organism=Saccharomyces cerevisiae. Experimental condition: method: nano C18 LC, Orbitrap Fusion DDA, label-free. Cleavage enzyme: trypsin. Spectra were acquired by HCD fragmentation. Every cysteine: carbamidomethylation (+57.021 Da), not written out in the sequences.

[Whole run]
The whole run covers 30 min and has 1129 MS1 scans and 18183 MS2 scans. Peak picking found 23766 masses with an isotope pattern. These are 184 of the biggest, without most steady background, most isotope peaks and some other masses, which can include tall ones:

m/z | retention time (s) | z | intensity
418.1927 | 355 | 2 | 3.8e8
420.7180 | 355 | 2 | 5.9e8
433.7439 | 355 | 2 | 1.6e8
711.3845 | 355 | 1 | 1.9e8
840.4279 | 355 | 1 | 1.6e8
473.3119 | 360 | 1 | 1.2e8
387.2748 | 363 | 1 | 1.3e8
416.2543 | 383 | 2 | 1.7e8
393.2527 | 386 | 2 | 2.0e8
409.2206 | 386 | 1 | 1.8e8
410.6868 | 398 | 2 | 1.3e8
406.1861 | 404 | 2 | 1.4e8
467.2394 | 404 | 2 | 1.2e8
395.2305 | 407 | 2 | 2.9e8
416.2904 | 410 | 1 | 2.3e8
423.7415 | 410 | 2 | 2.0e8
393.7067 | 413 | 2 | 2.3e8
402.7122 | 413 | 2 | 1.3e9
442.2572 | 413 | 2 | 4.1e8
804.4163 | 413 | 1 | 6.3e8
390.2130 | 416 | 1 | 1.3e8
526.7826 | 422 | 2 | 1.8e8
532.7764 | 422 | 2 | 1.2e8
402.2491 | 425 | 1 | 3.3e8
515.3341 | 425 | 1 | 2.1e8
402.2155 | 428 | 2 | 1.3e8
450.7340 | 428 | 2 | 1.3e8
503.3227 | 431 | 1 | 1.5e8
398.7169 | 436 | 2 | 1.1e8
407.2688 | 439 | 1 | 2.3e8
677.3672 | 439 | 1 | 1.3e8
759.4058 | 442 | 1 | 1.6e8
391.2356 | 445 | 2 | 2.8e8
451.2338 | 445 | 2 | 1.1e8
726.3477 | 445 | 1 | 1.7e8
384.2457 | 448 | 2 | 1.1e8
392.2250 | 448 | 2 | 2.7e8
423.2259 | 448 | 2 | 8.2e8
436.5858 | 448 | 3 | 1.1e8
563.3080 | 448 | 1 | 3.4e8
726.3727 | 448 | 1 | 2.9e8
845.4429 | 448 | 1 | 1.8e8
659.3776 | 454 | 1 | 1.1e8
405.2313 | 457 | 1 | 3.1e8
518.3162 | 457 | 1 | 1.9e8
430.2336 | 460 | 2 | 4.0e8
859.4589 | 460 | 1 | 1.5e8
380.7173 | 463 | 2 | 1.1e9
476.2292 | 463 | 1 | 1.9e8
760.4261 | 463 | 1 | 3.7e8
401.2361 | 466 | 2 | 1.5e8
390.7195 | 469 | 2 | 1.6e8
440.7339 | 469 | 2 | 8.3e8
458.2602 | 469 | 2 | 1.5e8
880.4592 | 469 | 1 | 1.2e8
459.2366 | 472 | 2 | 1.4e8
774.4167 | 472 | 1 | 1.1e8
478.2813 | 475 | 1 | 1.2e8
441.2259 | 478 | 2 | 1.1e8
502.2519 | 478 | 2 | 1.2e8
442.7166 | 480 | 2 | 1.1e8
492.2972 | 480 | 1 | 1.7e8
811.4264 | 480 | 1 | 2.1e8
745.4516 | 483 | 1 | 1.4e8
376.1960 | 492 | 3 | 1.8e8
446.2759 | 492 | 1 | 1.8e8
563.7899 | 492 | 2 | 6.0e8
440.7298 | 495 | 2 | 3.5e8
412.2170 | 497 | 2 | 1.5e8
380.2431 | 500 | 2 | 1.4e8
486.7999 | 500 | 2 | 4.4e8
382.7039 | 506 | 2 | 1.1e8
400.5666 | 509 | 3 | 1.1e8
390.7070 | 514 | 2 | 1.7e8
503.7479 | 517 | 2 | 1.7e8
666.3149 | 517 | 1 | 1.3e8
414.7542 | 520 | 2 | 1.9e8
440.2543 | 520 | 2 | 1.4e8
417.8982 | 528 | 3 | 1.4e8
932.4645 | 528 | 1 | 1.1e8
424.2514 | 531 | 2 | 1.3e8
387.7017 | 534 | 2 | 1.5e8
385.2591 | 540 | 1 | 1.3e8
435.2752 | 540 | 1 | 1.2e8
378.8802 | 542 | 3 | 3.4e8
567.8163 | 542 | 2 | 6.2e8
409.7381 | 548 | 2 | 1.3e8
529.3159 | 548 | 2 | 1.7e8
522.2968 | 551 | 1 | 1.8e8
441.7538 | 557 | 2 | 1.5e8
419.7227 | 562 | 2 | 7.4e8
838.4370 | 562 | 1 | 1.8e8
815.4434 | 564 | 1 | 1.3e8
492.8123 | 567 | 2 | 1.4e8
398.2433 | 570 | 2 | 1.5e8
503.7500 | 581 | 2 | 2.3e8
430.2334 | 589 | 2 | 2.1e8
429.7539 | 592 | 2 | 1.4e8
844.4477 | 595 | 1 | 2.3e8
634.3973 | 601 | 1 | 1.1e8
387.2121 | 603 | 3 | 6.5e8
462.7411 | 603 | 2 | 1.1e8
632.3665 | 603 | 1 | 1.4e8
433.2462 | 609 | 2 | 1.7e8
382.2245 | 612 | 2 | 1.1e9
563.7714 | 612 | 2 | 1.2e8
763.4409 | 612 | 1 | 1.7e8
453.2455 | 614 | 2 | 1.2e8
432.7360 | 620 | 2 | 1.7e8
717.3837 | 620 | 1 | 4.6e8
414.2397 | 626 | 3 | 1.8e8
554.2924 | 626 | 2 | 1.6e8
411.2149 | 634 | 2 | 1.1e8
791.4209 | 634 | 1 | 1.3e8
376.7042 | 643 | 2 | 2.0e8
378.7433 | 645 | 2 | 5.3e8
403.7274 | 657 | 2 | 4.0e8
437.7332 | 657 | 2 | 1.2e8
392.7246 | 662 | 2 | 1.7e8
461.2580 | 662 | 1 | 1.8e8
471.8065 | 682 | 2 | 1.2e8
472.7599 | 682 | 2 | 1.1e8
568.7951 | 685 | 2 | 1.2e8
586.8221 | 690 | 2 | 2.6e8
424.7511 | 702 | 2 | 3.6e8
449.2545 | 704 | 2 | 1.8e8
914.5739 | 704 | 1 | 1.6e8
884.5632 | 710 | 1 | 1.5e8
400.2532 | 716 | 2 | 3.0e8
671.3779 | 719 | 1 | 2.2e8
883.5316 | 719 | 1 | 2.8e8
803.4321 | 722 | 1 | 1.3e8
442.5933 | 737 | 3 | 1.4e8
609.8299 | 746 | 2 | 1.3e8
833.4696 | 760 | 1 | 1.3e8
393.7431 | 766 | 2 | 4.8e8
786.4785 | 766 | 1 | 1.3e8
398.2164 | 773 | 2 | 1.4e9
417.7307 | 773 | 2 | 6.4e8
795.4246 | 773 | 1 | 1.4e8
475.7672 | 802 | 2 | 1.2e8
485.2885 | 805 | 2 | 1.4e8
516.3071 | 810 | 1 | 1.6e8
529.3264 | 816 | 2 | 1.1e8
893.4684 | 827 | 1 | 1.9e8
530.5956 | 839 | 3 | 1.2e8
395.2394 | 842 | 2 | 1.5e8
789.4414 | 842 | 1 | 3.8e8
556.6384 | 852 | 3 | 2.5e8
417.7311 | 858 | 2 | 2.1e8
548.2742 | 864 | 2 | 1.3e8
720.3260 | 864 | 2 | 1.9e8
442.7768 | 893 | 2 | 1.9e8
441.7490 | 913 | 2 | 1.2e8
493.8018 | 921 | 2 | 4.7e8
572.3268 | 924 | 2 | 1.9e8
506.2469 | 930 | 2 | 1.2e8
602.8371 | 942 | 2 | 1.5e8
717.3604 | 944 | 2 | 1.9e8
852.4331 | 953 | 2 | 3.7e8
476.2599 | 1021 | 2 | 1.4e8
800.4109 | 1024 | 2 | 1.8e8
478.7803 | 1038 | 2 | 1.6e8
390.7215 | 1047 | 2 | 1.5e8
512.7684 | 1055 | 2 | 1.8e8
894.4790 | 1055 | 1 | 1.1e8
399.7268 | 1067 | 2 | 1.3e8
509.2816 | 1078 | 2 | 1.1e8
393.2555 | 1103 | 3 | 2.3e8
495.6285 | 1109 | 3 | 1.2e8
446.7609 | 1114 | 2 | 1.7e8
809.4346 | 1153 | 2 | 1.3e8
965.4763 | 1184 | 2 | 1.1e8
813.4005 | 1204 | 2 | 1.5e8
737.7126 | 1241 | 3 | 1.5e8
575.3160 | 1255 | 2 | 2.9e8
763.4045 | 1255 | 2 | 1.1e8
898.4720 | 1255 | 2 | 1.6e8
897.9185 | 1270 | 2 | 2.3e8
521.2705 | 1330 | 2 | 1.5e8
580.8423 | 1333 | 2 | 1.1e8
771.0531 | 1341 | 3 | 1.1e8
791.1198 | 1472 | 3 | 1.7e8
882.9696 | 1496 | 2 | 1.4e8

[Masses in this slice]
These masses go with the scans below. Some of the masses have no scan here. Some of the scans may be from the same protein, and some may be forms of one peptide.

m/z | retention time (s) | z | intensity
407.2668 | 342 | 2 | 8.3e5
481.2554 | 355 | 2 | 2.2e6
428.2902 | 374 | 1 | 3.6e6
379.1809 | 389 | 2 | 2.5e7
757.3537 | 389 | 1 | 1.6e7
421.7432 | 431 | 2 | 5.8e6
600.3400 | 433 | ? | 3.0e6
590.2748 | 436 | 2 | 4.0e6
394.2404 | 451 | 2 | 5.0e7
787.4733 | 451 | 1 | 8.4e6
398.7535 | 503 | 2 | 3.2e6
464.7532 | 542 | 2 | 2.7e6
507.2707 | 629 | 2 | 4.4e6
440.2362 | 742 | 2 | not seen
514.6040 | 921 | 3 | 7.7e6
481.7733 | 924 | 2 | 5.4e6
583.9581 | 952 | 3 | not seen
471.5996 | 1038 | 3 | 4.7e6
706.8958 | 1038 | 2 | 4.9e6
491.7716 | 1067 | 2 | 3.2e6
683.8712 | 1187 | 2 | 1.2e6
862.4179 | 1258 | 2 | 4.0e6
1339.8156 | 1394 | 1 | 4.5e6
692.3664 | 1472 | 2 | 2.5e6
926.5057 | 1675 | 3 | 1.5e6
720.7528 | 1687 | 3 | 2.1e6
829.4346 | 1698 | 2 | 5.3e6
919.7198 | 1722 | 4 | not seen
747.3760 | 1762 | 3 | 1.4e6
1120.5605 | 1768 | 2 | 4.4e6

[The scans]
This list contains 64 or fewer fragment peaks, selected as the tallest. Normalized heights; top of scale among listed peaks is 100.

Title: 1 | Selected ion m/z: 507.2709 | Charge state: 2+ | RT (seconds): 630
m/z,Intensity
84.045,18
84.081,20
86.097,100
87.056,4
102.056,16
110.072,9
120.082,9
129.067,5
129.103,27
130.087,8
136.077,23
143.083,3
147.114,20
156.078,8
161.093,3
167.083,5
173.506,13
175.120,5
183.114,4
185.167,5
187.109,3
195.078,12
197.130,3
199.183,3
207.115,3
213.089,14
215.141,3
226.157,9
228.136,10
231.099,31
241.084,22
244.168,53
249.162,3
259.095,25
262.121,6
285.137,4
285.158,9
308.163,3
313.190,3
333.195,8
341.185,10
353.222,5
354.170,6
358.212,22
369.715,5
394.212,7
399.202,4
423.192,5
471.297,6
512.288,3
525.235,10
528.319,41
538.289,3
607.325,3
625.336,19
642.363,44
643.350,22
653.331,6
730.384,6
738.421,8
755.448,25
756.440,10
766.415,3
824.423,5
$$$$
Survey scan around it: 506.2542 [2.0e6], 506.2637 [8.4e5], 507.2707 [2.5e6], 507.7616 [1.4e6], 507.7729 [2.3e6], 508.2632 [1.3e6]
What each peak is: 84.045 = imm E-H2O, 84.081 = imm K-NH3, 86.097 = imm L/I, 87.056 = imm N, 102.056 = a1, 129.103 = y1-H2O, 130.087 = y1-NH3, 147.114 = y1, 226.157 = y2-H2O, 228.136 = internal LN, 231.099 = a2, 241.084 = b2-H2O, 244.168 = y2, 259.095 = b2, 285.158 = internal LNG, 341.185 = y3-NH3, 354.170 = b3-H2O, 358.212 = y3, 369.715 = y7-NH3(2+), 399.202 = internal NGLN, 471.297 = y4, 525.235 = b5-H2O, 528.319 = y5, 625.336 = y6-NH3, 642.363 = y6, 738.421 = y7-NH3, 755.448 = y7
Proposed sequence: EELNGLNPK [confident]

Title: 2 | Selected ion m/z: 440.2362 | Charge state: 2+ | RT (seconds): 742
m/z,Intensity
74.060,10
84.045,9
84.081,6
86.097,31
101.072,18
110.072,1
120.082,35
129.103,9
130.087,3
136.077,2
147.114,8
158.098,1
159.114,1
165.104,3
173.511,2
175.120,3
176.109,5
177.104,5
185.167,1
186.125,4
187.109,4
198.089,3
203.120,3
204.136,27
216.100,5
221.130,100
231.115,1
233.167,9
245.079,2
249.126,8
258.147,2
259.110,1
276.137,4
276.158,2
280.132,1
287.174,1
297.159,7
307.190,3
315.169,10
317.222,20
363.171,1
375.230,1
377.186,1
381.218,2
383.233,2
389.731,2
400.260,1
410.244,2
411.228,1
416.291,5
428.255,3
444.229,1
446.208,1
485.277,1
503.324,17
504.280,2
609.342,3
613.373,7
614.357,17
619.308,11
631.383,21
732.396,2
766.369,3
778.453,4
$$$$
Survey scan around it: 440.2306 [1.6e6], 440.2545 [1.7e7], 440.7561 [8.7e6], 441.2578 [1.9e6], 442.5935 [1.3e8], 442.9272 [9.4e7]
What each peak is: 84.045 = imm E-H2O, 86.097 = imm L/I, 120.082 = imm F, 175.120 = y1, 233.167 = a2, 375.230 = y3, 504.280 = y4, 619.308 = y5, 732.396 = y6
Proposed sequence: FIDESIR [fairly confident]
Apparently also in the isolation window: TFQSVIGK (2+, m/z 440.25): 147.114 = y1, 204.136 = y2, 249.126 = b2, 317.222 = y3, 377.186 = b3, 416.291 = y4, 503.324 = y5, 631.383 = y6, 778.453 = y7

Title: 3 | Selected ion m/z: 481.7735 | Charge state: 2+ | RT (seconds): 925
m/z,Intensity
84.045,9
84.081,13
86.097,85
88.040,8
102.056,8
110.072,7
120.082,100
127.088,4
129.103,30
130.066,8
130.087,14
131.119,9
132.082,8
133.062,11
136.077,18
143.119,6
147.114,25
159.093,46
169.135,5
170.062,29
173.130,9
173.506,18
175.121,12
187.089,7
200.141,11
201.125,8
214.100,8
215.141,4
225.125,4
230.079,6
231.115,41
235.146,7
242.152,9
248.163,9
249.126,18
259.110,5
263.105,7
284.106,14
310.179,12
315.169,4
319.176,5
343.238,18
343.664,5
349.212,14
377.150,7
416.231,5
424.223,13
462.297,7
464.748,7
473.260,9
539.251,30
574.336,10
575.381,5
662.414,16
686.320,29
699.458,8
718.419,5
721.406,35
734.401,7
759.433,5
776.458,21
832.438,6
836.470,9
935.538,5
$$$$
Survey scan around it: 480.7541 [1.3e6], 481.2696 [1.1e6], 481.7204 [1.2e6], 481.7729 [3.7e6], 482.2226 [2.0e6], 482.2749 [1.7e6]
What each peak is: 84.081 = imm K-NH3, 86.097 = imm L/I, 129.103 = y1-H2O, 130.087 = y1-NH3, 147.114 = y1, 159.093 = imm W, 248.163 = y2, 284.106 = b2-NH3, 315.169 = internal NSL, 349.212 = y3, 462.297 = y4, 473.260 = prec-NH3(2+), 575.381 = y5, 662.414 = y6, 759.433 = y7-NH3, 776.458 = y7
Proposed sequence: WNSLLTTK [confident]

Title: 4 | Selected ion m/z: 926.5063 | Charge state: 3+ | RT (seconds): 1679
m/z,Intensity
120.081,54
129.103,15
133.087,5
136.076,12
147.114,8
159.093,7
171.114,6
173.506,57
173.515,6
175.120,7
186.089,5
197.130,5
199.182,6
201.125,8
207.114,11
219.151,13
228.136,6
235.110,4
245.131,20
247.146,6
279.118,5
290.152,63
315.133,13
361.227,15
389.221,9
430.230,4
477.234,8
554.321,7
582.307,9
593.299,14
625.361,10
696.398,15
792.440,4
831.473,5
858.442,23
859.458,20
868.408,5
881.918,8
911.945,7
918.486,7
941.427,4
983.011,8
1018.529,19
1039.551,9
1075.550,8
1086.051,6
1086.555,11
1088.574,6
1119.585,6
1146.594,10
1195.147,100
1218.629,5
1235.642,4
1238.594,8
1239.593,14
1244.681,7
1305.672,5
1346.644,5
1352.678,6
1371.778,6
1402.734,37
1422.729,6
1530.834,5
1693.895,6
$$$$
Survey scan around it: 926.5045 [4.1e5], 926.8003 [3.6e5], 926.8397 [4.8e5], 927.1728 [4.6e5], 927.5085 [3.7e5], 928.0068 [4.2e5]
What each peak is: 120.081 = imm F, 129.103 = y1-H2O, 136.076 = imm Y, 147.114 = y1, 197.130 = internal VP, 201.125 = internal VT, 207.114 = internal AY-CO, 219.151 = internal FV-CO, 235.110 = internal AY, 247.146 = internal FV, 290.152 = b3, 361.227 = a4, 389.221 = b4, 430.230 = internal TISQ, 477.234 = y4, 554.321 = internal PTLLE, 625.361 = internal PTLLEA, 918.486 = y17(2+), 983.011 = y18(2+), 1018.529 = y9, 1039.551 = y19(2+), 1119.585 = y10, 1195.147 = y22(2+), 1244.681 = y23(2+), 1305.672 = y12, 1402.734 = y13, 1530.834 = y14, 1693.895 = y15
Proposed sequence: AAFVPTLLEAAYKPSVTPVMTISQDK [confident]

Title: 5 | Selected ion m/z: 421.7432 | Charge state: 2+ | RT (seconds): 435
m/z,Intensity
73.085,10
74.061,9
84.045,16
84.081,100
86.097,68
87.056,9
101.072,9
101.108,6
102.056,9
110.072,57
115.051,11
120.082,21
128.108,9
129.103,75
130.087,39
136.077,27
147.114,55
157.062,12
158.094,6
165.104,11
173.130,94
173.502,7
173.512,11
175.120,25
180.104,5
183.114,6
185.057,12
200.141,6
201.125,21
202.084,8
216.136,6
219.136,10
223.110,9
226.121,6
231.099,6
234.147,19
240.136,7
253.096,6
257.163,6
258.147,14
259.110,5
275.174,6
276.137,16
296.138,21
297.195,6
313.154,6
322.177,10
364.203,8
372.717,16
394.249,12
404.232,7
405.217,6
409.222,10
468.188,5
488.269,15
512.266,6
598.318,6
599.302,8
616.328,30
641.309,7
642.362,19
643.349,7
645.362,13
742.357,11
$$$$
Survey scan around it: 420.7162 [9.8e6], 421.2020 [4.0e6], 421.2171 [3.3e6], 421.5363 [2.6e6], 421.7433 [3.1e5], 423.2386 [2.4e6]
What each peak is: 74.061 = imm T, 84.081 = imm K-NH3, 86.097 = imm L/I, 101.108 = imm K, 110.072 = imm H, 129.103 = y1-H2O, 130.087 = y1-NH3, 147.114 = y1, 173.130 = a2, 183.114 = b2-H2O, 201.125 = b2, 216.136 = y2-H2O, 234.147 = y2, 240.136 = b3-H2O, 258.147 = b3, 296.138 = internal GTH, 409.222 = internal LGTH, 642.362 = y6
Proposed sequence: SLGTHISK [fairly confident]; alternatively SIGTHLSK [doubtful]
These differ only by I and L, which have the same mass.

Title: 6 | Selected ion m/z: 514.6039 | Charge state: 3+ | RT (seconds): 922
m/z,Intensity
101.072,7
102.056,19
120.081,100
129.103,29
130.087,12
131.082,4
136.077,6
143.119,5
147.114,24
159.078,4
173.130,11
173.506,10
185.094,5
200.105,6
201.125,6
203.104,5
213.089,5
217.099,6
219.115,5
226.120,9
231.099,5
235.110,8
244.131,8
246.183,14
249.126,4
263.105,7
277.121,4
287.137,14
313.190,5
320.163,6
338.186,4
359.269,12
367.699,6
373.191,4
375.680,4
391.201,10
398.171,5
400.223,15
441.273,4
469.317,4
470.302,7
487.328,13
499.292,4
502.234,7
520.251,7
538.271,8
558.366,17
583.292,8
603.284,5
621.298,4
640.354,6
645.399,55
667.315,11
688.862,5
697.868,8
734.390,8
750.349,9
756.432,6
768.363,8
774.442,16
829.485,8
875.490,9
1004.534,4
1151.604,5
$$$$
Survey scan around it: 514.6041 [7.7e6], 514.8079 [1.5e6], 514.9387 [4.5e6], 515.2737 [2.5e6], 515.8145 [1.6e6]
What each peak is: 101.072 = imm Q, 102.056 = imm E, 120.081 = imm F, 129.103 = y1-H2O, 130.087 = y1-NH3, 131.082 = internal SA-CO, 147.114 = y1, 159.078 = internal SA, 200.105 = internal AQ, 203.104 = internal ET-CO, 213.089 = internal ET-H2O, 231.099 = internal ET, 235.110 = a2, 244.131 = internal DK, 246.183 = y2, 249.126 = internal FE-CO, 263.105 = b2, 277.121 = internal FE, 287.137 = internal SAQ, 313.190 = internal AQL, 359.269 = y3, 373.191 = b3-H2O, 375.680 = b6-H2O(2+), 391.201 = b3, 400.223 = internal SAQL, 469.317 = y4-H2O, 470.302 = y4-NH3, 487.328 = y4, 538.271 = b4, 558.366 = y5, 640.354 = y11(2+), 645.399 = y6, 667.315 = b5, 688.862 = y12-H2O(2+), 697.868 = y12(2+), 750.349 = b6-H2O, 756.432 = y7-H2O, 768.363 = b6, 774.442 = y7, 875.490 = y8, 1004.534 = y9, 1151.604 = y10
Proposed sequence: FDKFETESAQLVK [confident]

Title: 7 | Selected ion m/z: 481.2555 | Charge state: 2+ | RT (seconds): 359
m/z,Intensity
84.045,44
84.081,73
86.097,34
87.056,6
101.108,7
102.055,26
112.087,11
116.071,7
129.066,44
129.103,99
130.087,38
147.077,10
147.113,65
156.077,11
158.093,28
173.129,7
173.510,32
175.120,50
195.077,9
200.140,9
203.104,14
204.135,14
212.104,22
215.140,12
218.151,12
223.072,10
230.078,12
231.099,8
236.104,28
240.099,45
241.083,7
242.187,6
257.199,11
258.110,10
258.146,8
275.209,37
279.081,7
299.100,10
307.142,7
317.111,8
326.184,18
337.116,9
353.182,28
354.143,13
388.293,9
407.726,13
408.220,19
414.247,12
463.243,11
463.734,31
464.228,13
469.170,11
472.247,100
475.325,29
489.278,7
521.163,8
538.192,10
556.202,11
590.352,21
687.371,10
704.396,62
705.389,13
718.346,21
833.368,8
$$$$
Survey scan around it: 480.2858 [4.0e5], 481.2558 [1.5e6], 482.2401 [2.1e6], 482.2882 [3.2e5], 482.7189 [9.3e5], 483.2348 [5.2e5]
What each peak is: 84.045 = imm E-H2O, 84.081 = imm K-NH3, 86.097 = imm L/I, 87.056 = imm N, 101.108 = imm K, 102.055 = a1, 129.103 = y1-H2O, 130.087 = y1-NH3, 147.113 = y1, 230.078 = internal ND, 240.099 = b2-H2O, 241.083 = b2-NH3, 242.187 = internal IK, 257.199 = y2-H2O, 258.110 = b2, 275.209 = y2, 299.100 = internal NDS-H2O, 317.111 = internal NDS, 354.143 = b3-H2O, 388.293 = y3, 407.726 = y7-H2O(2+), 408.220 = y7-NH3(2+), 469.170 = b4-H2O, 472.247 = prec-H2O(2+), 475.325 = y4, 556.202 = b5-H2O, 590.352 = y5, 687.371 = y6-NH3, 704.396 = y6
Proposed sequence: EQNDSIKK [confident]

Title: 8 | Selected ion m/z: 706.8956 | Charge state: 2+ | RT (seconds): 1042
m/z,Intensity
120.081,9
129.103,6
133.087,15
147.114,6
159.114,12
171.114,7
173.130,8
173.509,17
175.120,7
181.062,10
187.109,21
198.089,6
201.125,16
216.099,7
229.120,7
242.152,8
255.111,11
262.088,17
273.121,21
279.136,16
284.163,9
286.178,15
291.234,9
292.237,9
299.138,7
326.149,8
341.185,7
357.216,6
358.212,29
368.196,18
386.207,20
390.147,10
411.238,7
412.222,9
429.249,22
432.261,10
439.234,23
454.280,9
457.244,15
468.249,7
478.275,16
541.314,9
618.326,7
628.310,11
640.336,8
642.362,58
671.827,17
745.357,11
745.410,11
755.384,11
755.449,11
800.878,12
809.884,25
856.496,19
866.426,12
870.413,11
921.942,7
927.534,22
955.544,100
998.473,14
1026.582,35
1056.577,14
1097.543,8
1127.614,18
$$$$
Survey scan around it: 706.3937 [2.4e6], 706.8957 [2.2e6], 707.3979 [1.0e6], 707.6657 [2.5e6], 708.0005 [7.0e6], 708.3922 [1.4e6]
What each peak is: 159.114 = a2, 175.120 = y1, 187.109 = b2, 286.178 = b3, 357.216 = b4, 468.249 = b5-H2O, 640.336 = b7-H2O, 642.362 = y6, 755.449 = y7, 856.496 = y8, 927.534 = y9, 1056.577 = y10, 1127.614 = y11
Proposed sequence: SVVAEATIPGDVVR [confident]
Apparently also in the isolation window: SGAGLAPLGFSHGLK (2+, m/z 706.39): 147.114 = y1, 216.099 = b3, 273.121 = b4, 386.207 = b5, 454.280 = y4, 457.244 = b6, 541.314 = y5, 745.410 = y7, 955.544 = y9, 1026.582 = y10

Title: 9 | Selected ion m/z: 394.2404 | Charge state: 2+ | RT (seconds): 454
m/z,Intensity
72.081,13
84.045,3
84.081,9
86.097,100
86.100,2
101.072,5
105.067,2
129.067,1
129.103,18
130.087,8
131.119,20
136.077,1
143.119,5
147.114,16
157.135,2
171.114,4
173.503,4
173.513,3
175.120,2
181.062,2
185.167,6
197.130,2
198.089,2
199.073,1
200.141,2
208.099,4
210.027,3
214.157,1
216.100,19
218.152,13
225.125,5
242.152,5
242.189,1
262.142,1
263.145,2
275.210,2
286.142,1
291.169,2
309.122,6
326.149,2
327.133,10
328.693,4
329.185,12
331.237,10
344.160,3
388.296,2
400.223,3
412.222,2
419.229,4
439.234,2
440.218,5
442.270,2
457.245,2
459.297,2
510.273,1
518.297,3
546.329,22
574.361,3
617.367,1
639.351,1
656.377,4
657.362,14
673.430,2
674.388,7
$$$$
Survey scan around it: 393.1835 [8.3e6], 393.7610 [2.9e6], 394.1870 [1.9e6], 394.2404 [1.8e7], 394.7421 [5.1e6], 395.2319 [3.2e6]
What each peak is: 84.045 = imm Q-NH3, 84.081 = imm K-NH3, 86.097 = imm L/I, 101.072 = imm Q, 129.103 = y1-H2O, 130.087 = y1-NH3, 147.114 = y1, 198.089 = internal QS-H2O, 200.141 = y2-H2O, 214.157 = a2, 216.100 = internal QS, 218.152 = y2, 225.125 = b2-NH3, 242.152 = b2, 326.149 = internal QSQ-H2O, 328.693 = y6-H2O(2+), 329.185 = b3, 331.237 = y3, 344.160 = internal QSQ, 400.223 = internal SQLA, 439.234 = b4-H2O, 440.218 = b4-NH3, 442.270 = y4-NH3, 457.245 = b4, 459.297 = y4, 546.329 = y5, 656.377 = y6-H2O, 657.362 = y6-NH3, 674.388 = y6
Proposed sequence: LQSQLAK [fairly confident]

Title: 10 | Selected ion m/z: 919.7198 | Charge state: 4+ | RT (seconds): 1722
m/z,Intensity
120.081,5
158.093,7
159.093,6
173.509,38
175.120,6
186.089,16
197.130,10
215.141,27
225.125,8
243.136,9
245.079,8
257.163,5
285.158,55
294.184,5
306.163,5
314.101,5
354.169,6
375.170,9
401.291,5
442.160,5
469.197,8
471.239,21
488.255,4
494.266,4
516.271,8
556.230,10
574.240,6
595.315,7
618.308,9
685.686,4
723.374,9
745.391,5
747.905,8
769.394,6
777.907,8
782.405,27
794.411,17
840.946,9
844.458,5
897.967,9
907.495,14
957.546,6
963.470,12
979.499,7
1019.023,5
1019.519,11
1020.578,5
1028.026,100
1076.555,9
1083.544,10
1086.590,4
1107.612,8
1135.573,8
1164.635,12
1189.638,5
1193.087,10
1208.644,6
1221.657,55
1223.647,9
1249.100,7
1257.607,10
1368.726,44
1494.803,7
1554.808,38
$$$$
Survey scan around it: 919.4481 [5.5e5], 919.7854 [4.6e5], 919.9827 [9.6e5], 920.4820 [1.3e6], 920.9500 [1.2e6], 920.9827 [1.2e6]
What each peak is: 120.081 = imm F, 158.093 = y1-NH3, 159.093 = imm W, 175.120 = y1, 375.170 = internal PYN, 401.291 = y3, 685.686 = y17(3+), 745.391 = y6, 747.905 = y13(2+), 840.946 = y14(2+), 844.458 = y7, 897.967 = y15(2+), 957.546 = y8, 979.499 = y16(2+), 1019.023 = y17-H2O(2+), 1019.519 = y17-NH3(2+), 1028.026 = y17(2+), 1083.544 = y18-NH3(2+), 1086.590 = y9, 1135.573 = y19(2+), 1193.087 = y20(2+), 1223.647 = y10, 1249.100 = y21-NH3(2+), 1257.607 = y21(2+), 1494.803 = y13, 1554.808 = y26-NH3(2+)
Proposed sequence: TFQDGLKKEIEDSQPYNWGTIHELVNDDLLR at M+2 [confident]

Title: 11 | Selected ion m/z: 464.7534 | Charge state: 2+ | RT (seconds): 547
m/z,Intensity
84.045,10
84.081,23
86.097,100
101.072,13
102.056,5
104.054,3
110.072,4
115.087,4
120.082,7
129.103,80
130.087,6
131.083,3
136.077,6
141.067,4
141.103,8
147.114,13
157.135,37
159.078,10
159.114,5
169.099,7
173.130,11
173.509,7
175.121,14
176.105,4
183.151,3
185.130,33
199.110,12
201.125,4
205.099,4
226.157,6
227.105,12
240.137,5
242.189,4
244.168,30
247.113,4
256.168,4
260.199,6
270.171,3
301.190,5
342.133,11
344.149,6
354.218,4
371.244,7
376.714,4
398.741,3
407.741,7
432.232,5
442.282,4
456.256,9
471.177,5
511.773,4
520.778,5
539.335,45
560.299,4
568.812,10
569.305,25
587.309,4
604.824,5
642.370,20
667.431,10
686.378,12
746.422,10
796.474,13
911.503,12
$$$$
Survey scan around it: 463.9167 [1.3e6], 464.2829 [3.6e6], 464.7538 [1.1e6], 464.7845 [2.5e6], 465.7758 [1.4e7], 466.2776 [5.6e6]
What each peak is: 84.045 = imm Q-NH3, 84.081 = imm K-NH3, 86.097 = imm L/I, 101.072 = imm Q, 104.054 = imm M, 129.103 = y1-H2O, 130.087 = y1-NH3, 131.083 = a2, 141.067 = b2-H2O, 147.114 = y1, 159.078 = b2, 226.157 = y2-H2O, 244.168 = y2, 301.190 = y3, 432.232 = y4, 642.370 = y6
Proposed sequence: TGQPLMGPK [confident]

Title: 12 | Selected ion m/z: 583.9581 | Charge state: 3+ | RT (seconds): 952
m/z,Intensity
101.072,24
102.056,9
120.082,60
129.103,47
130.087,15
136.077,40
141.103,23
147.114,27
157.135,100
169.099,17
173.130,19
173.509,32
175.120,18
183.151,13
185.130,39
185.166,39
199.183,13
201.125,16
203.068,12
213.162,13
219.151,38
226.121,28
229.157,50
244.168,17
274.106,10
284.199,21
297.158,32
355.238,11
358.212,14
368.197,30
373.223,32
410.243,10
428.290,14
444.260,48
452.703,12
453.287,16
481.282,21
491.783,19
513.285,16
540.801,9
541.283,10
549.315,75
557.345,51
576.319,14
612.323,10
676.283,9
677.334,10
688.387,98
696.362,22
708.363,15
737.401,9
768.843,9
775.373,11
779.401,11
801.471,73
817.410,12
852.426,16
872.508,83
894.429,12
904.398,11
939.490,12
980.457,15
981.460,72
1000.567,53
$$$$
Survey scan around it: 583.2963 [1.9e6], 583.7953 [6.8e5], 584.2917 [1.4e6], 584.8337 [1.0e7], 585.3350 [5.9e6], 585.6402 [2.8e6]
What each peak is: 102.056 = imm E, 129.103 = y1-H2O, 130.087 = y1-NH3, 136.077 = imm Y, 147.114 = y1, 173.130 = a2, 201.125 = b2, 775.373 = y13(2+)
Proposed sequence: LSPEDAHVLNNSYYK [tentative]

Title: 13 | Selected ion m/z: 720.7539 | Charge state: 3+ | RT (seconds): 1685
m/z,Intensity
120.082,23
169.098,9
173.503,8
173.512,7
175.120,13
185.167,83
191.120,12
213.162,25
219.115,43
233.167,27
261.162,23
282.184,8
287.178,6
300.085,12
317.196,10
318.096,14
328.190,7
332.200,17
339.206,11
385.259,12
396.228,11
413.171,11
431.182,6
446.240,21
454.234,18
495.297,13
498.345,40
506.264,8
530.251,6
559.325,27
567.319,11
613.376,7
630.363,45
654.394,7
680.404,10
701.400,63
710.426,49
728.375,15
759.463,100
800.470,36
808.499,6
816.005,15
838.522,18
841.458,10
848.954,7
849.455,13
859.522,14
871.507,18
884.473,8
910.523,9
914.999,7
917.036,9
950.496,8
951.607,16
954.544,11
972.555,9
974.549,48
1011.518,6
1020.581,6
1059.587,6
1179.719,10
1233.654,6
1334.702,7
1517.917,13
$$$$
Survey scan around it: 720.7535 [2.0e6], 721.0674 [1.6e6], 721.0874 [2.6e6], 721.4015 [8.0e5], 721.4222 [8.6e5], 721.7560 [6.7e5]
What each peak is: 175.120 = y1, 185.167 = a2, 213.162 = b2, 300.085 = internal DDS-H2O, 318.096 = internal DDS, 328.190 = b3, 339.206 = internal PLQ, 385.259 = y3, 431.182 = internal DDSL, 454.234 = internal PLQD, 498.345 = y4, 530.251 = b5, 567.319 = internal PLQDI, 613.376 = y5, 654.394 = y11(2+), 680.404 = internal PLQDIL, 710.426 = y6, 759.463 = y13(2+), 816.005 = y14(2+), 838.522 = y7, 859.522 = y15(2+), 917.036 = y16(2+), 951.607 = y8, 974.549 = y17(2+), 1179.719 = y10, 1517.917 = y13
Proposed sequence: LVDDSLPLQDILKPDIPLR [confident]

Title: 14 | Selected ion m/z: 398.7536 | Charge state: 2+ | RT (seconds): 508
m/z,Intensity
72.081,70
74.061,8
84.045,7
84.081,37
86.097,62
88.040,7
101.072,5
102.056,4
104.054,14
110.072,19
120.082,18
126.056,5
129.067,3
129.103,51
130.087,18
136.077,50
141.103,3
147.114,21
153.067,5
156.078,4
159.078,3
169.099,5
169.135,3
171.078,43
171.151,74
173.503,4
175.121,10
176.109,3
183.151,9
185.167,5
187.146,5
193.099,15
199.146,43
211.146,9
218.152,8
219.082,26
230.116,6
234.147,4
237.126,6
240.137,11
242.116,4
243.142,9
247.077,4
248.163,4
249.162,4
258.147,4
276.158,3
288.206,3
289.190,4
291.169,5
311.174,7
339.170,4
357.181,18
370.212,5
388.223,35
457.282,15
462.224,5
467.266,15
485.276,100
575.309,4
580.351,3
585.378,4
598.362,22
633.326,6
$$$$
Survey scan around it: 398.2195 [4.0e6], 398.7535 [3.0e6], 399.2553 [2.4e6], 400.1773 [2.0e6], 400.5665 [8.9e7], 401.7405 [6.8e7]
What each peak is: 72.081 = imm V, 84.081 = imm K-NH3, 86.097 = imm L/I, 129.103 = y1-H2O, 130.087 = y1-NH3, 147.114 = y1, 171.151 = a2, 183.151 = internal IP-CO, 199.146 = b2, 211.146 = internal IP, 234.147 = y2, 242.116 = internal PGS, 243.142 = y5(2+), 291.169 = y3, 339.170 = internal PPGS, 370.212 = y4-H2O, 388.223 = y4, 467.266 = y5-H2O, 485.276 = y5, 580.351 = y6-H2O, 598.362 = y6
Proposed sequence: VVIPPGSK [confident]

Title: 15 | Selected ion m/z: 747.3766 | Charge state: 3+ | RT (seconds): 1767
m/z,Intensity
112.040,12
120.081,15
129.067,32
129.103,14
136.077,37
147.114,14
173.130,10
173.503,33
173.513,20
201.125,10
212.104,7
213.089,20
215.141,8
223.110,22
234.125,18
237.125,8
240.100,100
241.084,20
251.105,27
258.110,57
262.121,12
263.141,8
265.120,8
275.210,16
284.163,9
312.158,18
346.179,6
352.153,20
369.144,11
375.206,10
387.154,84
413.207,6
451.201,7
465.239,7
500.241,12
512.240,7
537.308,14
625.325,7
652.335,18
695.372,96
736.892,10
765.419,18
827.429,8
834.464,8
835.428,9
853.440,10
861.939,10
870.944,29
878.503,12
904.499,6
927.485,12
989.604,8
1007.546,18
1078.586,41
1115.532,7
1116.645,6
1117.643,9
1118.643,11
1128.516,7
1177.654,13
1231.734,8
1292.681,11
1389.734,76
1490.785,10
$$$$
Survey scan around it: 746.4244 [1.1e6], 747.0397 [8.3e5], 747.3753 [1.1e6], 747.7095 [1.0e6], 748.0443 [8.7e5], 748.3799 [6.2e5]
What each peak is: 120.081 = imm F, 129.103 = y1-H2O, 136.077 = imm Y, 147.114 = y1, 173.130 = internal IS-CO, 201.125 = internal IS, 213.089 = internal PD, 223.110 = internal SY-CO, 237.125 = internal YT-CO, 240.100 = b2-H2O, 241.084 = b2-NH3, 251.105 = internal SY, 258.110 = b2, 265.120 = internal YT, 275.210 = y2, 312.158 = internal PDV, 352.153 = internal SYT, 369.144 = b3-H2O, 387.154 = b3, 413.207 = internal TPDV, 465.239 = internal ISYT, 500.241 = b4, 512.240 = internal PDVAE, 537.308 = y4, 625.325 = internal PDVAEL, 652.335 = y5, 695.372 = y12(2+), 736.892 = y13-H2O(2+), 765.419 = y6, 827.429 = y14(2+), 861.939 = y15-H2O(2+), 870.944 = y15(2+), 878.503 = y7, 927.485 = y16(2+), 1007.546 = y8, 1078.586 = y9, 1177.654 = y10, 1292.681 = y11, 1389.734 = y12, 1490.785 = y13
Proposed sequence: [Acetyl]-SQEISYTPDVAELLDFDKK [confident]

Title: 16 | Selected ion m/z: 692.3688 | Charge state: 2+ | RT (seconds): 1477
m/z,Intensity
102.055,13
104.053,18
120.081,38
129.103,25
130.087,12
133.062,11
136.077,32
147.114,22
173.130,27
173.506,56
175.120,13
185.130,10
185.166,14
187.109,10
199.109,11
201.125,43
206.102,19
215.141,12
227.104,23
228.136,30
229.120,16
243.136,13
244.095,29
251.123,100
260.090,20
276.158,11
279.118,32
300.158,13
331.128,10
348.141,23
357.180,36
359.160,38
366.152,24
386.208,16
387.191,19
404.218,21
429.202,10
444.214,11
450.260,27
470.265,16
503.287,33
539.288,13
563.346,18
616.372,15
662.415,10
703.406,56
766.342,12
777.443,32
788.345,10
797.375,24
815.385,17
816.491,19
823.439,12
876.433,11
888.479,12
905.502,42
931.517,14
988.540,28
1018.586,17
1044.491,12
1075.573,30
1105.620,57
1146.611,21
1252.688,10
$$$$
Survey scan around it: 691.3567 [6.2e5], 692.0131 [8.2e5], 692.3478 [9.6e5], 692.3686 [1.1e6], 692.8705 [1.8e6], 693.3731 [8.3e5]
What each peak is: 104.053 = imm M, 120.081 = imm F, 129.103 = y1-H2O, 130.087 = y1-NH3, 147.114 = y1, 251.123 = a2, 279.118 = b2, 348.141 = b3-H2O, 357.180 = internal LQD, 366.152 = b3, 444.214 = internal SLQD, 450.260 = y4, 563.346 = y5, 662.415 = y6, 777.443 = y7, 888.479 = y8-NH3, 905.502 = y8, 1018.586 = y9, 1105.620 = y10, 1252.688 = y11
Proposed sequence: MFSLQDVITTTK [confident]

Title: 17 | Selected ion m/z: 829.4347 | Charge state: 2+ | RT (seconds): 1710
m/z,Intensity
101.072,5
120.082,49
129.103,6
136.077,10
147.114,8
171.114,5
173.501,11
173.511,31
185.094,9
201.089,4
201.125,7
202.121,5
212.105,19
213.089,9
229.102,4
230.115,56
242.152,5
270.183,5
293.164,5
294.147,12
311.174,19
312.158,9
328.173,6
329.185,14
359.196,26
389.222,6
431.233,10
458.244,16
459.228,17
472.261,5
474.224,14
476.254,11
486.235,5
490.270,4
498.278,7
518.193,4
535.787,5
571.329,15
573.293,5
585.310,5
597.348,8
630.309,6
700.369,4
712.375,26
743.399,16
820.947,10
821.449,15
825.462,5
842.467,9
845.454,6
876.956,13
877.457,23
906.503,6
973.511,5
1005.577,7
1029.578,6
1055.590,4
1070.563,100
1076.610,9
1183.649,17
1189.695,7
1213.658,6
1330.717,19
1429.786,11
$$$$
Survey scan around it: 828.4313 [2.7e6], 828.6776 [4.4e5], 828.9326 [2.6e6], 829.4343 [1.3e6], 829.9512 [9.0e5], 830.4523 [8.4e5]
What each peak is: 101.072 = imm Q, 120.082 = imm F, 129.103 = y1-H2O, 147.114 = y1, 185.094 = a2, 213.089 = b2, 270.183 = internal VGL, 294.147 = b3-H2O, 312.158 = b3, 359.196 = y3, 431.233 = a4, 459.228 = b4, 474.224 = y4, 573.293 = y5, 743.399 = y7, 842.467 = y8
Proposed sequence: [Gln->pyro-Glu]-QTVFLPM[Oxidation]VGLVDPDK [fairly confident]; alternatively [Gln->pyro-Glu]-QTVFLP[Oxidation]MVGLVDPDK [doubtful]
Same sequence; the site is what is uncertain.

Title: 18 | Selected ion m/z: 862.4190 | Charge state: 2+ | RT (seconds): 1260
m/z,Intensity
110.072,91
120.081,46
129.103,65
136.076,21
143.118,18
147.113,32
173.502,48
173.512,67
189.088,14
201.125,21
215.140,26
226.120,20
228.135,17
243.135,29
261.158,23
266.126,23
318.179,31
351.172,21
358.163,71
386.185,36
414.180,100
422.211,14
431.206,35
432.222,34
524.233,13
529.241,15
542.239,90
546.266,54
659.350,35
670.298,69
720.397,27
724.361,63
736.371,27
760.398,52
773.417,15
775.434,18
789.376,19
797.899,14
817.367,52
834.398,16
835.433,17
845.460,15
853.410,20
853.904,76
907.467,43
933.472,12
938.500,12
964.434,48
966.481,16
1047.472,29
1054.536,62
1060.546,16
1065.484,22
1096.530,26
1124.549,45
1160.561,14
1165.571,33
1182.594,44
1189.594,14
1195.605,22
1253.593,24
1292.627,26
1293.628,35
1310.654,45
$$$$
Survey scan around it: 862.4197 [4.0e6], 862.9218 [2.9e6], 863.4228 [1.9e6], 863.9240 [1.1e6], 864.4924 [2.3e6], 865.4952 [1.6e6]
What each peak is: 110.072 = imm H, 120.081 = imm F, 129.103 = y1-H2O, 147.113 = y1, 215.140 = internal TL, 228.135 = internal LN, 261.158 = y2, 266.126 = internal HQ, 318.179 = y3, 386.185 = a3, 414.180 = b3, 432.222 = y4, 524.233 = b4-H2O, 529.241 = y5-NH3, 542.239 = b4, 546.266 = y5, 659.350 = y6, 670.298 = b5, 724.361 = y12(2+), 760.398 = y7, 789.376 = y13-NH3(2+), 797.899 = y13(2+), 817.367 = b6, 853.410 = prec-H2O(2+), 853.904 = prec-NH3(2+), 907.467 = y8, 964.434 = b7, 1047.472 = b8-H2O, 1054.536 = y9, 1065.484 = b8, 1160.561 = b9-H2O, 1165.571 = y10-NH3, 1182.594 = y10, 1293.628 = y11-NH3, 1310.654 = y11
Proposed sequence: [Acetyl]-SFHQQFFTLNNGNK [confident]

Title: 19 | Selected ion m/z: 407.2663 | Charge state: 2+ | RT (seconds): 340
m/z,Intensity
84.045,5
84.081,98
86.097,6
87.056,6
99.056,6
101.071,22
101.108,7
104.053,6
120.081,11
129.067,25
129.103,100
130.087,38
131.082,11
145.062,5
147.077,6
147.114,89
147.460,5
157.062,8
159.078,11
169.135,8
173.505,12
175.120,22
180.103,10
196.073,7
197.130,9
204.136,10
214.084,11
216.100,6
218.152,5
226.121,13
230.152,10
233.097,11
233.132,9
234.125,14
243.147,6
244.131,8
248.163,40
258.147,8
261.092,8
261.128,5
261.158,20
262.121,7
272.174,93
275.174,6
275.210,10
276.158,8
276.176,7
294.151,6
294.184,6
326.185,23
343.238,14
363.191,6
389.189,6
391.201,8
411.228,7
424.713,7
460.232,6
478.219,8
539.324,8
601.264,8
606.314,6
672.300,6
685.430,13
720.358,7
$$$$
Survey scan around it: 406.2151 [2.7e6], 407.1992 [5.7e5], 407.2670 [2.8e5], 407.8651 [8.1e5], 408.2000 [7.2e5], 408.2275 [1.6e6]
What each peak is: 84.045 = imm Q-NH3, 84.081 = imm K-NH3, 86.097 = imm L/I, 101.071 = imm Q, 101.108 = imm K, 129.103 = y1-H2O, 130.087 = y1-NH3, 147.114 = y1, 226.121 = b2, 275.210 = y2, 539.324 = b5
Proposed sequence: PQTVIKK [tentative]; alternatively KPVVDKK [doubtful]
More than one sequence is compatible with the scan.

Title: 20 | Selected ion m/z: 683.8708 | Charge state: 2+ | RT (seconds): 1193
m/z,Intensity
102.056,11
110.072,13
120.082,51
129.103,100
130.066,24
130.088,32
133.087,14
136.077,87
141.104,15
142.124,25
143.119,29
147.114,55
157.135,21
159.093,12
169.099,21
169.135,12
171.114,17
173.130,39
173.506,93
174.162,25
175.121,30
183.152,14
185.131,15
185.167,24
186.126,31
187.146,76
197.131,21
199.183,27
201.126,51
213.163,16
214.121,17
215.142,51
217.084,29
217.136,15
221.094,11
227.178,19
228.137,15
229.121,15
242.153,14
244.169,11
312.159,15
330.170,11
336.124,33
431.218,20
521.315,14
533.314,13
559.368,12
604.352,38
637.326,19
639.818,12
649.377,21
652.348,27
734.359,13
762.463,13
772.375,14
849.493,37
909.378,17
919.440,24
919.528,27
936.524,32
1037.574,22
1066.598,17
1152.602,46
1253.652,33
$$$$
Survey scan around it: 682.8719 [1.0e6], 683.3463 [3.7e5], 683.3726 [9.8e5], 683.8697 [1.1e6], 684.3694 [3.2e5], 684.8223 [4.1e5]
What each peak is: 120.082 = imm F, 129.103 = y1-H2O, 130.088 = y1-NH3, 147.114 = y1, 187.146 = a2, 197.131 = b2-H2O, 215.142 = b2, 312.159 = b3-H2O, 330.170 = b3, 431.218 = b4, 521.315 = y4, 649.377 = y5, 762.463 = y6, 849.493 = y7, 936.524 = y8, 1037.574 = y9, 1152.602 = y10, 1253.652 = y11
Proposed sequence: ITDTSSLQNFIK [confident]

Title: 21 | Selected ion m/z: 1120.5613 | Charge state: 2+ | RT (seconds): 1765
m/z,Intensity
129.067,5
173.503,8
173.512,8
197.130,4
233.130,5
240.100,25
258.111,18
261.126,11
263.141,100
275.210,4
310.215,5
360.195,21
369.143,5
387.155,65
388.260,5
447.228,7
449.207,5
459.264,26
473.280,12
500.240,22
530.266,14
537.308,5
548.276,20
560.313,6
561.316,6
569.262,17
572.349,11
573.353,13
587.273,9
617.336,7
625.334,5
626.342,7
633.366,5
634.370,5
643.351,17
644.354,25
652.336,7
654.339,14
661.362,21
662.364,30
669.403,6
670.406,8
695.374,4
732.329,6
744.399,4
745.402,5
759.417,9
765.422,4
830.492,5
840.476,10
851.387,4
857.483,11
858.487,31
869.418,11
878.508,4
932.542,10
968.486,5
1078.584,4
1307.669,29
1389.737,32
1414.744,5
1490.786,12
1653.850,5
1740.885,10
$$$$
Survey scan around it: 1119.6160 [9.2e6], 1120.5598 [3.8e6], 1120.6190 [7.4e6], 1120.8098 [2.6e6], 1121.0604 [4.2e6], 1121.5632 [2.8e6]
Same neutral mass as scan 15, at another charge and at about the same time. Recurring here: that scan's y4, y5, y6, y7, y9, y12, y12(2+) and y13.
What each peak is: 240.100 = b2-H2O, 258.111 = b2, 275.210 = y2, 369.143 = b3-H2O, 387.155 = b3, 449.207 = internal SYTP, 500.240 = b4, 537.308 = y4, 569.262 = b5-H2O, 587.273 = b5, 652.336 = y5, 695.374 = y12(2+), 732.329 = b6-H2O, 765.422 = y6, 851.387 = b7, 878.508 = y7, 1078.584 = y9, 1389.737 = y12, 1490.786 = y13, 1653.850 = y14, 1740.885 = y15
Proposed sequence: [Acetyl]-SQEISYTPDVAELLDFDKK [confident]

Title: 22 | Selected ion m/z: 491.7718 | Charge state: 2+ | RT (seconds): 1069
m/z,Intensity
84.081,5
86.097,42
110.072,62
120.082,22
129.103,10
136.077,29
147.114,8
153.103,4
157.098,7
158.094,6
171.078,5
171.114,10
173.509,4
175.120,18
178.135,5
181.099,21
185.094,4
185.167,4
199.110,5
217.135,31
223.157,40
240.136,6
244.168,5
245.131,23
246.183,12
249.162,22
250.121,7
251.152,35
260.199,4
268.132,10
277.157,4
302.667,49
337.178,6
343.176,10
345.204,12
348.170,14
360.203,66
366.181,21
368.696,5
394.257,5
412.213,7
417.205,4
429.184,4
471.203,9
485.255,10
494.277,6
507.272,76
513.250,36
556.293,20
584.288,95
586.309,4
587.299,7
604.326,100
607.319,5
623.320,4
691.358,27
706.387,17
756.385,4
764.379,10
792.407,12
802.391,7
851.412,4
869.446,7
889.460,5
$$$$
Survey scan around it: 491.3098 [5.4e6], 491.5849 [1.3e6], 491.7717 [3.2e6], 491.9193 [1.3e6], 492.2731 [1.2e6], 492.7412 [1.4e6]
What each peak is: 84.081 = imm K-NH3, 86.097 = imm L/I, 129.103 = y1-H2O, 136.077 = imm Y, 147.114 = y1, 249.162 = a2, 260.199 = y2, 277.157 = b2, 607.319 = y5, 706.387 = y6, 869.446 = y7
Proposed sequence: LYVDMTIK [fairly confident]

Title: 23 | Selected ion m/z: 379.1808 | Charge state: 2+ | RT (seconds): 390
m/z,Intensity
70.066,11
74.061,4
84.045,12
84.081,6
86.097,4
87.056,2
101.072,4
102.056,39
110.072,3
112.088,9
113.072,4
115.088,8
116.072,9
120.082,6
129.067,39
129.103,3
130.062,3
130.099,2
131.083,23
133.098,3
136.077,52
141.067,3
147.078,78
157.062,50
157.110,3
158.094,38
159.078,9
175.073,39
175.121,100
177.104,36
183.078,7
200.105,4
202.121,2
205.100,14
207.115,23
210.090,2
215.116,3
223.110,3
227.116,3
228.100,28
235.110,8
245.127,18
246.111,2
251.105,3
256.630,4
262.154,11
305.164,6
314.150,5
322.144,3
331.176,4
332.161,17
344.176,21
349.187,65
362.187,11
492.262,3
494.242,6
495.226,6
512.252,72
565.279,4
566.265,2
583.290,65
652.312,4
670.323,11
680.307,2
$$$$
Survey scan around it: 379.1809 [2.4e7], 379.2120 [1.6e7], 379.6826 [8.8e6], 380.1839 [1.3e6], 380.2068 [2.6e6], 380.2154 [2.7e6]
What each peak is: 112.088 = imm R-NH3, 131.083 = internal SA-CO, 136.077 = imm Y, 141.067 = internal SA-H2O, 147.078 = a2, 157.062 = b2-H2O, 157.110 = y1-H2O, 158.094 = y1-NH3, 159.078 = internal SA, 175.073 = b2, 175.121 = y1, 207.115 = internal AY-CO, 223.110 = internal YS-CO, 228.100 = b3-H2O, 235.110 = internal AY, 245.127 = y2-NH3, 246.111 = b3, 251.105 = internal YS, 256.630 = y4(2+), 262.154 = y2, 322.144 = internal SAY, 331.176 = y3-H2O, 332.161 = y3-NH3, 349.187 = y3, 494.242 = y4-H2O, 495.226 = y4-NH3, 512.252 = y4, 565.279 = y5-H2O, 566.265 = y5-NH3, 583.290 = y5, 652.312 = y6-H2O, 670.323 = y6
Proposed sequence: SSAYSSR [confident]

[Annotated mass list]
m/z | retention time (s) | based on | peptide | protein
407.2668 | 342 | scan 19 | PQTVIKK (uncertain) | -
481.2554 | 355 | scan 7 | EQNDSIKK | CHC1
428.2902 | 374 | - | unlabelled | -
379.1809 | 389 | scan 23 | SSAYSSR | RPL5
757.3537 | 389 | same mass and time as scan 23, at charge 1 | SSAYSSR | RPL5
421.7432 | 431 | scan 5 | SLGTHISK | AGE2 (or a close relative)
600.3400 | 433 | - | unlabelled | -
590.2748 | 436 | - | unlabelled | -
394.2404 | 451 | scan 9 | LQSQLAK | EGD1
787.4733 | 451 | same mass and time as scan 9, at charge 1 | LQSQLAK | EGD1
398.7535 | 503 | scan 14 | VVIPPGSK | ARO1
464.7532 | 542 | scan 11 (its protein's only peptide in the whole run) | TGQPLMGPK | FYV7 (rests on one peptide)
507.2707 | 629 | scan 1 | EELNGLNPK | BFR1
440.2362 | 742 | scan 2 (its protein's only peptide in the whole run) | FIDESIR | MCY1 (rests on one peptide)
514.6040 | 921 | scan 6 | FDKFETESAQLVK | ARO1
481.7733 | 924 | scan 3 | WNSLLTTK | LAP3
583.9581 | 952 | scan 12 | LSPEDAHVLNNSYYK (uncertain) | SDT1, if the peptide is right
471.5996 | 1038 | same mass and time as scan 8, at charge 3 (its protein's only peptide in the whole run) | SVVAEATIPGDVVR | HMG1 (rests on one peptide)
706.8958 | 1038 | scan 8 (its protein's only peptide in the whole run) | SVVAEATIPGDVVR | HMG1 (rests on one peptide)
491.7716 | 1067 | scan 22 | LYVDMTIK | ARO1
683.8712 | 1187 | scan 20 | ITDTSSLQNFIK | AGE2
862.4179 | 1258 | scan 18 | [Acetyl]-SFHQQFFTLNNGNK | YDL124W
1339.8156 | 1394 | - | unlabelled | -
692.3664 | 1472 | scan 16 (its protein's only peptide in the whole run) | MFSLQDVITTTK | ERG28 (rests on one peptide)
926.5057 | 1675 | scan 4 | AAFVPTLLEAAYKPSVTPVMTISQDK | ARO1
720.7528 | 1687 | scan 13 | LVDDSLPLQDILKPDIPLR | SDT1
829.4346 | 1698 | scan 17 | [Gln->pyro-Glu]-QTVFLPM[Oxidation]VGLVDPDK (site uncertain) | RPT5
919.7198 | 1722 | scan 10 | TFQDGLKKEIEDSQPYNWGTIHELVNDDLLR at M+2 | TPA1
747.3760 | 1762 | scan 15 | [Acetyl]-SQEISYTPDVAELLDFDKK | BIO3
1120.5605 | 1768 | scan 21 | [Acetyl]-SQEISYTPDVAELLDFDKK | BIO3

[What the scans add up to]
- Scans 4, 6, 14 and 22: 4 peptides of Pentafunctional AROM polypeptide (ARO1, P08566). These scans cover residues 418-425, 611-618, 1338-1350 and 1523-1548 of its 1588 residues.
- Scans 5 and 20: 2 peptides of ADP-ribosylation factor GTPase-activating protein effector protein 2 (AGE2, P40529). These scans cover residues 53-60 and 103-114 of its 298 residues. 1 of the peptides could also come from a close relative.